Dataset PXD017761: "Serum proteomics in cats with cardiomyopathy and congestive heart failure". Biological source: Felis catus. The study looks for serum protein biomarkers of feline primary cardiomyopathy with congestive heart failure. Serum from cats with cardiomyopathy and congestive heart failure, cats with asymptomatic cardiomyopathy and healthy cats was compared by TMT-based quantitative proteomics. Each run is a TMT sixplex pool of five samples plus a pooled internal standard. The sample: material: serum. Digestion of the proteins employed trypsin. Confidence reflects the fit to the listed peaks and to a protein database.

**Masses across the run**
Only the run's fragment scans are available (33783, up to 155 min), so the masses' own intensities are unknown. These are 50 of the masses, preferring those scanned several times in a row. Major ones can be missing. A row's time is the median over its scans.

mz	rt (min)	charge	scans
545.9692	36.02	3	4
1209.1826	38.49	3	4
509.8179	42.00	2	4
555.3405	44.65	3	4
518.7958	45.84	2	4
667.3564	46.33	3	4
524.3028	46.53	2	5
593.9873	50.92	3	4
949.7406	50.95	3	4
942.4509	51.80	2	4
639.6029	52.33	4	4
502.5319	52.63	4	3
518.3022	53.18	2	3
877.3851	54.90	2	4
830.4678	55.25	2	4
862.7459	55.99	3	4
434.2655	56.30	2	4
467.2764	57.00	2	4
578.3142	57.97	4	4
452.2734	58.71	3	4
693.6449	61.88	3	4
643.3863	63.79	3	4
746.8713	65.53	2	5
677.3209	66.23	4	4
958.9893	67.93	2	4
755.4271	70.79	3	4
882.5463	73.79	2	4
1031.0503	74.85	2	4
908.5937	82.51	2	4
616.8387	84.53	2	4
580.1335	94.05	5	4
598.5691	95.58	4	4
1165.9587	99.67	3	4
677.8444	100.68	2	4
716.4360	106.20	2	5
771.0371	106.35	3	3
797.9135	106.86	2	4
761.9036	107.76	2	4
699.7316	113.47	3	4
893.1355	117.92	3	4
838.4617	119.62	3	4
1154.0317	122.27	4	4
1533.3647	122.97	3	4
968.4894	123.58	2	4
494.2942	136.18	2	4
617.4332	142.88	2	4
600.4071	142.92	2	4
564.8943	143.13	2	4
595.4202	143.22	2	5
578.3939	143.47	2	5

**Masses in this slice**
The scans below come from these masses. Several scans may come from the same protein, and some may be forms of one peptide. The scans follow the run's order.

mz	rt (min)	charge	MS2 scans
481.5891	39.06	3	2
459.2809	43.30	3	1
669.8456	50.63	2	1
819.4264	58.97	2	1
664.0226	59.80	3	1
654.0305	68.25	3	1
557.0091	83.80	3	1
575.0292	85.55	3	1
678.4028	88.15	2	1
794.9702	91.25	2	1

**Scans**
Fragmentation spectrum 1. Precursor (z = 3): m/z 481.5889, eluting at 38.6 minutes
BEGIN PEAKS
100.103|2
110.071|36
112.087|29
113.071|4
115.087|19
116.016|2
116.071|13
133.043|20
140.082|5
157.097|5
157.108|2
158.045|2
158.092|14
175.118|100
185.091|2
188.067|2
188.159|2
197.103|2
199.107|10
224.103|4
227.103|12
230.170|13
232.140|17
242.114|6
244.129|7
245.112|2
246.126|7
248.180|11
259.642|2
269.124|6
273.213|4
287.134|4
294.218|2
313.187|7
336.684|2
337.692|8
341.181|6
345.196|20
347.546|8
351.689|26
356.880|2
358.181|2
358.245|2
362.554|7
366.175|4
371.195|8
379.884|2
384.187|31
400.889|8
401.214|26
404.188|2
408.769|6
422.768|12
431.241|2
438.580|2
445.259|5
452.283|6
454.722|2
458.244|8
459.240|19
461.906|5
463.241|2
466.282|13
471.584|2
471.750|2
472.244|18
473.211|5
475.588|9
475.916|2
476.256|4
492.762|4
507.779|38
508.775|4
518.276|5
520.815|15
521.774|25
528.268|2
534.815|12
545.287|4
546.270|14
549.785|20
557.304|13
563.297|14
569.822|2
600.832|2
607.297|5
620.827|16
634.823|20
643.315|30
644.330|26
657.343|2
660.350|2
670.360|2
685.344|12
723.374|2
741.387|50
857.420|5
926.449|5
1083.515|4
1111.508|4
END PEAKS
Peak labels:
175.118 y1
401.214 y3
557.304 y5
644.330 y6
741.387 y7
371.195 y7++
492.762 y9++
549.785 y10++
345.196 b1
459.240 b2
546.270 b3
351.689 b4++
472.244 b7++
521.774 b8++
634.823 b10++
157.108 y1-H2O
158.092 y1-NH3
287.134 y2-NH3
384.187 y3-NH3
723.374 y7-H2O
528.268 b3-H2O
685.344 b4-NH3
926.449 b7-NH3
463.241 b7-H2O++
431.241 a2
518.276 a3
475.588 parent-H2O+++
475.916 parent-NH3+++
157.097 GV internal
185.091 PS internal
199.107 PE-CO internal
224.103 PSG-H2O internal
227.103 PE internal
242.114 PSG internal
244.129 SGV internal
341.181 PSGV internal
358.181 NSR internal
112.087 imm R-NH3
230.170 intact tag
Best match: [TMT6plex]-DNSRPSGVPER, high, 99%
Protein: Ig-like domain-containing protein (A0ABI7ZXF1)

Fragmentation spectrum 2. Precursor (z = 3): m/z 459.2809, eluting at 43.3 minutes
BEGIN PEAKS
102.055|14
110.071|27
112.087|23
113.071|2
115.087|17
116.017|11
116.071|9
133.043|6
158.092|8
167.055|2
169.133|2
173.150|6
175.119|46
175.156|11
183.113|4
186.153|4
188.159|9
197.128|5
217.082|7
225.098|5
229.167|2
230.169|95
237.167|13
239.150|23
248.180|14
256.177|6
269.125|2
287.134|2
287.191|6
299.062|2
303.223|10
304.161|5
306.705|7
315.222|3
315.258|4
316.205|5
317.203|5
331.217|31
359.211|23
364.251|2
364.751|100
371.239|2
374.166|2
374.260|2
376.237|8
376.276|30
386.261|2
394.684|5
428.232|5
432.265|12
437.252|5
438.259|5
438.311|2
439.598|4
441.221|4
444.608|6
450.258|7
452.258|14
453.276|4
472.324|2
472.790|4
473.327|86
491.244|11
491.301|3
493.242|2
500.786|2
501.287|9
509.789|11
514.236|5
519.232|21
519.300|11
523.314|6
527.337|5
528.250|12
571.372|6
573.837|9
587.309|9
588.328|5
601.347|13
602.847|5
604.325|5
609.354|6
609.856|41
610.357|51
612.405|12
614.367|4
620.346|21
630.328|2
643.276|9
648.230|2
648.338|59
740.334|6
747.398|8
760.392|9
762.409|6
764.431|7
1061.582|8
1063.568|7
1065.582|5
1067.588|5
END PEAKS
Peak labels:
376.276 y1
473.327 y2
237.167 y2++
315.222 y3++
364.751 y4++
472.790 y6++
523.314 y7++
331.217 b1
432.265 b2
519.300 b3
648.338 b4
747.398 b5
452.258 b6++
500.786 b7++
612.405 y3-NH3
306.705 y3-NH3++
501.287 b3-H2O
630.328 b4-H2O
303.223 a1
491.301 a3
620.346 a4
453.276 parent-H2O+++
102.055 imm E
112.087 imm R-NH3
230.169 intact tag
Best match: [TMT6plex]-TTSEVRPK[TMT6plex], high, 99%
Protein: Multifunctional fusion protein (A0ABI7X6W9)

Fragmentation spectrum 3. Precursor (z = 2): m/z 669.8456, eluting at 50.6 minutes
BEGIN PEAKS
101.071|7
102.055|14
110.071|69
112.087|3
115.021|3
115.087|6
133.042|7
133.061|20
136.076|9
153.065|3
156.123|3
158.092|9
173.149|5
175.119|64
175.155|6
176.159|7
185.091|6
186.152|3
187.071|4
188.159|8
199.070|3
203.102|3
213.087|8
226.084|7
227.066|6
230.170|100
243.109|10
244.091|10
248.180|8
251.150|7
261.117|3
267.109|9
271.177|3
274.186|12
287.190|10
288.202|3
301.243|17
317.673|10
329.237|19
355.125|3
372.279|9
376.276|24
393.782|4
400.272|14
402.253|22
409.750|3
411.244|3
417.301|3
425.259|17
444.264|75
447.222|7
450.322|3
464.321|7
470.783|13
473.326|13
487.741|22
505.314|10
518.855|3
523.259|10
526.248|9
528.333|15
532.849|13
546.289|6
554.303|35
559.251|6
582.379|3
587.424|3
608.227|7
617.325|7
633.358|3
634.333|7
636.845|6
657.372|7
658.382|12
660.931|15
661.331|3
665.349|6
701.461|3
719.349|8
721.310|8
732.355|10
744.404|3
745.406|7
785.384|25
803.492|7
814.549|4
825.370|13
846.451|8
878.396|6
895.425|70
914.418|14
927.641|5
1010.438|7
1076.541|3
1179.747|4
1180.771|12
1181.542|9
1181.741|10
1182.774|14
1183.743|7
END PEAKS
Peak labels:
175.119 y1
288.202 y2
425.259 y3
554.303 y4
895.425 y7
1010.438 y8
329.237 b1
444.264 b2
785.384 b5
914.418 b6
526.248 b7++
158.092 y1-NH3
271.177 y2-NH3
878.396 y7-NH3
301.243 a1
661.331 parent-NH3++
608.227 PEDEH internal
721.310 PEDEHL internal
102.055 imm E
110.071 imm H
112.087 imm R-NH3
230.170 intact tag
Best match: [TMT6plex]-VDPEDEHLR, high, 99%
Protein: Multifunctional fusion protein (A0ABI7X6W9)

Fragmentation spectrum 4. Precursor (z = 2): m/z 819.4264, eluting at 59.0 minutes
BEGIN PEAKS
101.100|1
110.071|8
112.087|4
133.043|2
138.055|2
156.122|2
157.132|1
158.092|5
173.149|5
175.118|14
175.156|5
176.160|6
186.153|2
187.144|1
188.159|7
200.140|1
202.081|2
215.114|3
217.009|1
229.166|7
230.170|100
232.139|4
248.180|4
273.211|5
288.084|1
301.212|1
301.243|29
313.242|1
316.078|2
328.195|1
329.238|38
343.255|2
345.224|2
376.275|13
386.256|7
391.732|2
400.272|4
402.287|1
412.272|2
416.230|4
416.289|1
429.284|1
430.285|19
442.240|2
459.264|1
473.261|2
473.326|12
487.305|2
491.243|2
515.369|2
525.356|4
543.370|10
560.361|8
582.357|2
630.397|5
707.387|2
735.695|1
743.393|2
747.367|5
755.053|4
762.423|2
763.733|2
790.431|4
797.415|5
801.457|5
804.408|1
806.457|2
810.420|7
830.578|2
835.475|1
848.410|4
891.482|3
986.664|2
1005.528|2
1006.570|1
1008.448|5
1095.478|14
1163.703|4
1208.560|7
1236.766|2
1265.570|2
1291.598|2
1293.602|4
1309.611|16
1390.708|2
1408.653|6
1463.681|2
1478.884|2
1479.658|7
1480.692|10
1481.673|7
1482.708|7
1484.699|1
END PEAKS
Peak labels:
175.118 y1
232.139 y2
345.224 y3
459.264 y4
747.367 y7
1008.448 y10
1095.478 y11
1208.560 y12
1309.611 y13
329.238 b1
430.285 b2
543.370 b3
630.397 b4
891.482 b7
158.092 y1-NH3
215.114 y2-NH3
328.195 y3-NH3
442.240 y4-NH3
1291.598 y13-H2O
412.272 b2-H2O
525.356 b3-H2O
301.243 a1
402.287 a2
515.369 a3
810.420 parent-H2O++
112.087 imm R-NH3
230.170 intact tag
Best match: [TMT6plex]-VTISCTGSNSNIGR, fairly high, 95%
Protein: Ig lambda variable (A0A291NHA9)

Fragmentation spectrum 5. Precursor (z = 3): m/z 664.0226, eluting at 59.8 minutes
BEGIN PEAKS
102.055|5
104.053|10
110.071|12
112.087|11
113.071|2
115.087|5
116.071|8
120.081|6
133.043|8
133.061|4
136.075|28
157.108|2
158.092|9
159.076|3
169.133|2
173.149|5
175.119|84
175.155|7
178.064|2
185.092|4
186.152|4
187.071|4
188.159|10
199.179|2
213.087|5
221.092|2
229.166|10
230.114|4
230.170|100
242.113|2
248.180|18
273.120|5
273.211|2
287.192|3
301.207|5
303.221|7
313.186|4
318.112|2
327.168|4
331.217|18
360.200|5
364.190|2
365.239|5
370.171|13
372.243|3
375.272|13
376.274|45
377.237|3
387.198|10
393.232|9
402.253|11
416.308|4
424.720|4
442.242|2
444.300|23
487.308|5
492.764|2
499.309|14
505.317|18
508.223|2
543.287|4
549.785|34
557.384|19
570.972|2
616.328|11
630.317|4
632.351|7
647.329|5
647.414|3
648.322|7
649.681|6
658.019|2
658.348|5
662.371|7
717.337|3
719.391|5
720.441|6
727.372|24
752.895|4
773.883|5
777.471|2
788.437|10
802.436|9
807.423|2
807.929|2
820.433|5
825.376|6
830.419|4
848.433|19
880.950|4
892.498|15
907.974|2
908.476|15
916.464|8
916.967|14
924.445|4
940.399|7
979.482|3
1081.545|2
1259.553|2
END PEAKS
Compared with scan 1, the neutral mass is about 547.30 Da heavier. The peaks in common include that scan's y1, y9++ and y10++. Shifted by that mass, divided by the ion's charge: that scan's b1 to 892.498 (b6 here), b10++ to 908.476 (b15++ here).
Peak labels:
175.119 y1
492.764 y9++
549.785 y10++
717.337 y13++
773.883 y14++
830.419 y15++
331.217 b1
444.300 b2
557.384 b3
720.441 b4
777.471 b5
892.498 b6
908.476 b15++
157.108 y1-H2O
158.092 y1-NH3
1081.545 y10-NH3
616.328 b9-H2O++
303.221 a1
416.308 a2
658.019 parent-H2O+++
658.348 parent-NH3+++
242.113 PSG internal
102.055 imm E
112.087 imm R-NH3
136.075 imm Y
230.170 intact tag
Best match: [TMT6plex]-TIIYGDNSRPSGVPER, low, 50%; alternatively [TMT6plex]-TIIYSNANRPSGVPDR picked at isotope +1, low, 45%
More than one sequence is compatible with the scan.
Protein: Ig-like domain-containing protein (A0ABI7ZXF1), if the peptide is right

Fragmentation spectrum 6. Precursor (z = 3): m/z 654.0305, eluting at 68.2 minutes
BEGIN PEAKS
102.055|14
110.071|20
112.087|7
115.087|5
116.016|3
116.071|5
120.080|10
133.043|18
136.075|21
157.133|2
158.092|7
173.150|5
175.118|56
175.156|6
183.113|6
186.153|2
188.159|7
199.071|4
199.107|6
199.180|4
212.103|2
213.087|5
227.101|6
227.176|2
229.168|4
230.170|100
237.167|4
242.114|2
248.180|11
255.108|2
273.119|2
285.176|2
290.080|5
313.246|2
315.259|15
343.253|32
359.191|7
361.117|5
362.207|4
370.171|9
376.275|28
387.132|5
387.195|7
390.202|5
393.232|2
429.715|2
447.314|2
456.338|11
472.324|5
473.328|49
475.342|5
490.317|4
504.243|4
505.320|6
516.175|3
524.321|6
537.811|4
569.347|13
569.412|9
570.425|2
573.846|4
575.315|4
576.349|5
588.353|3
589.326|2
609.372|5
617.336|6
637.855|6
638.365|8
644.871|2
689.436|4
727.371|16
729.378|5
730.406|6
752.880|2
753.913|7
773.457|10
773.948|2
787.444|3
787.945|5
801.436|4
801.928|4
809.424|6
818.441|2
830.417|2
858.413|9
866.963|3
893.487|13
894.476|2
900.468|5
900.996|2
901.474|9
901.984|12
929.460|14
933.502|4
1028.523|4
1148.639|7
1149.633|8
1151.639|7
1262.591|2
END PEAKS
Peak labels:
175.118 y1
387.195 y3
727.371 y7
343.253 b1
456.338 b2
158.092 y1-NH3
273.119 y2-NH3
370.171 y3-NH3
315.259 a1
242.114 PSG internal
112.087 imm R-NH3
136.075 imm Y
230.170 intact tag
Best match: [TMT6plex]-LLIYGNGNRPSGVPDR picked at isotope +3, very low, 35%; alternatively [TMT6plex]-LLIYGN[Deamidated]GNRPSGVPDR picked at isotope +2, very low, 25%; alternatively [TMT6plex]-LLIYGNGN[Deamidated]RPSGVPDR picked at isotope +2, very low, 5%; alternatively something unlisted, very low, 35%
A deamidated peptide is hard to tell from a heavier isotope of the unmodified one.
Protein: Ig lambda variable (A0A291NHA9), if the peptide is right

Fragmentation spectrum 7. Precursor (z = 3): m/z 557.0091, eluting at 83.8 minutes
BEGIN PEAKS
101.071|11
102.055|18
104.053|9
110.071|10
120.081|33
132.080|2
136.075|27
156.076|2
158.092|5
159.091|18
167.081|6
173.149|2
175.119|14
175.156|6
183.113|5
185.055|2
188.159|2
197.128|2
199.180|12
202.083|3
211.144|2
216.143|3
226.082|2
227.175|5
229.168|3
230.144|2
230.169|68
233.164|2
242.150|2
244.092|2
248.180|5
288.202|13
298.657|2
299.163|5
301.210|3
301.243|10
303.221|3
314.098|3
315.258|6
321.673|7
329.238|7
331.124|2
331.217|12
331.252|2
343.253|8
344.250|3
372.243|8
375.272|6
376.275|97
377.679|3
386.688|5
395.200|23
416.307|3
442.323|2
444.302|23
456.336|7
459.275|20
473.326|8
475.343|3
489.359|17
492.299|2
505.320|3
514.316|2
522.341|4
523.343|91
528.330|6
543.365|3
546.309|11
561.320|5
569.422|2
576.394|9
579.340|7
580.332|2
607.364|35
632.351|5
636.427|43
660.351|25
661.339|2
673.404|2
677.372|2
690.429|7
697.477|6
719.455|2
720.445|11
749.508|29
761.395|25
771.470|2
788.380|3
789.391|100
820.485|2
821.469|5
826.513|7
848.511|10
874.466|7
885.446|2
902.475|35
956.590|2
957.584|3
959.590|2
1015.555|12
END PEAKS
Peak labels: no assignments
Best match: no reliable match

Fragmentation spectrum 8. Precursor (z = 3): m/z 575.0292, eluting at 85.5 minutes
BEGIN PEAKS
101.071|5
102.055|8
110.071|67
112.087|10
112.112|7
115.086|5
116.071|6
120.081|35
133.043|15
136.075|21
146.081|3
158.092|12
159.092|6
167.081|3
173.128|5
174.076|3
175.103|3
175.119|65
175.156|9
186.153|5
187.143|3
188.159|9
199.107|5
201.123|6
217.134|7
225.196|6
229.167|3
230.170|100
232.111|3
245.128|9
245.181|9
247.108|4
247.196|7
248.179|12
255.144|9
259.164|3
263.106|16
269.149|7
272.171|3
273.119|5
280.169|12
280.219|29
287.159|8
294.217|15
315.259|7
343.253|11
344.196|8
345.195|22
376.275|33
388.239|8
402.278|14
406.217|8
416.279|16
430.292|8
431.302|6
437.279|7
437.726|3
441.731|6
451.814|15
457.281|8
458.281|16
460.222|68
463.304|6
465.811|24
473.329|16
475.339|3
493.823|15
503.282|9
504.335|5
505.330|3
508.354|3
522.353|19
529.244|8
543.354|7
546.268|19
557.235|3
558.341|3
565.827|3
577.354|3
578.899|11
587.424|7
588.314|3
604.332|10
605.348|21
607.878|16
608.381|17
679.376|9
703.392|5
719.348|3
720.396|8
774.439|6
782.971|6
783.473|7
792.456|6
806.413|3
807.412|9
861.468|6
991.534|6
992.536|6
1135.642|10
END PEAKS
Peak labels: no assignments
Best match: no reliable match

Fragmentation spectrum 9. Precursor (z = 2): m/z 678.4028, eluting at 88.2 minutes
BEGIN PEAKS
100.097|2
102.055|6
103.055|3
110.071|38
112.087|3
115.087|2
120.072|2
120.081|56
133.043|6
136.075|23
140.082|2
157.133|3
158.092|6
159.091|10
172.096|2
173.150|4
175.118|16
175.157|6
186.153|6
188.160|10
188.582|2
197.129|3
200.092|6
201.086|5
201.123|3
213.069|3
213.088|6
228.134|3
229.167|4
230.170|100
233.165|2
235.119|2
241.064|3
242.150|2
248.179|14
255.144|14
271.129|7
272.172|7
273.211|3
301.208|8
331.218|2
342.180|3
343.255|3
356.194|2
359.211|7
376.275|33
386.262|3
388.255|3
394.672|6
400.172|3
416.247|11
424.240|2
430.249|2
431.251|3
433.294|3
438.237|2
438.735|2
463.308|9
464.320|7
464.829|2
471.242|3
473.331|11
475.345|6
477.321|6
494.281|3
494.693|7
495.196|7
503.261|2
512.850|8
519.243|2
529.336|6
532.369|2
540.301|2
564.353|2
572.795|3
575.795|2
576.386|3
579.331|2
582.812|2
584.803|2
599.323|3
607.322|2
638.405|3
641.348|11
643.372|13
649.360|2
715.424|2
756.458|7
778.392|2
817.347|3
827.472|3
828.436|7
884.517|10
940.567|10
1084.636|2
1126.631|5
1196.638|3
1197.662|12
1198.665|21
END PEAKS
Peak labels:
175.118 y1
272.172 y2
359.211 y3
827.472 y7
940.567 y8
416.247 b1
529.336 b2
643.372 b3
756.458 b4
884.517 b5
1084.636 b7
158.092 y1-NH3
255.144 y2-NH3
342.180 y3-NH3
228.134 y4-NH3++
388.255 a1
112.087 imm R-NH3
159.091 imm W
230.170 intact tag
Best match: [TMT6plex]-WLNIQLSPR, high, 99%
Protein: Carboxypeptidase N subunit 2 (CPN2, A0ABI7ZCT4)

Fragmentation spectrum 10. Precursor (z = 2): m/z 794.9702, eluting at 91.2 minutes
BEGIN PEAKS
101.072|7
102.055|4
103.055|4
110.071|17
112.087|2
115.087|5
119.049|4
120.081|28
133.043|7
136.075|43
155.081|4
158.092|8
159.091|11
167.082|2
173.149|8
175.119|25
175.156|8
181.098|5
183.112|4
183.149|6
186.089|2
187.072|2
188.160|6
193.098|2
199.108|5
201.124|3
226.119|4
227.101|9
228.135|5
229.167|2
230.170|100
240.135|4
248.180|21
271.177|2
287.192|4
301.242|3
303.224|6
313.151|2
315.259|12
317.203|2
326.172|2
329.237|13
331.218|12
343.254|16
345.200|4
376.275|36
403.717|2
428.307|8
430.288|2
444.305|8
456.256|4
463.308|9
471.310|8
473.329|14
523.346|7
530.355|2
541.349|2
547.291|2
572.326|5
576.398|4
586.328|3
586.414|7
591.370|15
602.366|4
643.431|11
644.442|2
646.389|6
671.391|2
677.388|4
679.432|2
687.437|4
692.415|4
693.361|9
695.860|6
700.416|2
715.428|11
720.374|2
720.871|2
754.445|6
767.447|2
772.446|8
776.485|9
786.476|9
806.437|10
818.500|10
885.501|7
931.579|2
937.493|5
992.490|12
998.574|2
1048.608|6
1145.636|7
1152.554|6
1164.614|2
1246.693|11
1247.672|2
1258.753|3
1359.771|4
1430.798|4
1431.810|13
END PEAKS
Peak labels:
175.119 y1
885.501 y8
998.574 y9
1145.636 y10
1246.693 y11
343.254 b1
444.305 b2
591.370 b3
818.500 b5
931.579 b6
158.092 y1-NH3
271.177 y2-NH3
456.256 y4-NH3
315.259 a1
101.072 imm Q
112.087 imm R-NH3
120.081 imm F
230.170 intact tag
Best match: [TMT6plex]-LTFLNLQGNALR, high, 99%
Protein: Carboxypeptidase N subunit 2 (CPN2, A0ABI7ZCT4)

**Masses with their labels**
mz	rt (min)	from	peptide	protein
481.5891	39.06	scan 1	[TMT6plex]-DNSRPSGVPER	Ig-like domain-containing protein (A0ABI7ZXF1)
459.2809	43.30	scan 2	[TMT6plex]-TTSEVRPK[TMT6plex]	Multifunctional fusion protein (A0ABI7X6W9)
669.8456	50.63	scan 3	[TMT6plex]-VDPEDEHLR	Multifunctional fusion protein (A0ABI7X6W9)
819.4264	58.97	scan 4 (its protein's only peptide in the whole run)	[TMT6plex]-VTISCTGSNSNIGR	Ig lambda variable (A0A291NHA9) (rests on one peptide)
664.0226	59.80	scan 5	[TMT6plex]-TIIYGDNSRPSGVPER (uncertain)	Ig-like domain-containing protein (A0ABI7ZXF1), if the peptide is right
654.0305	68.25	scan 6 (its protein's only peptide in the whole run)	[TMT6plex]-LLIYGNGNRPSGVPDR picked at isotope +3 (only a guess)	Ig lambda variable (A0A291NHA9), if the peptide is right (rests on one peptide)
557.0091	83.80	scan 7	unlabelled	-
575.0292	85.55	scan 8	unlabelled	-
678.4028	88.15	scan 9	[TMT6plex]-WLNIQLSPR	CPN2
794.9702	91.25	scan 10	[TMT6plex]-LTFLNLQGNALR	CPN2

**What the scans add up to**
- Scans 2 and 3: 2 peptides of Multifunctional fusion protein (A0ABI7X6W9). These scans cover residues 35-43 and 49-56 of its 127 residues.
- Scans 9 and 10: 2 peptides of Carboxypeptidase N subunit 2 (CPN2, A0ABI7ZCT4). These scans cover residues 281-292 and 515-523 of its 561 residues.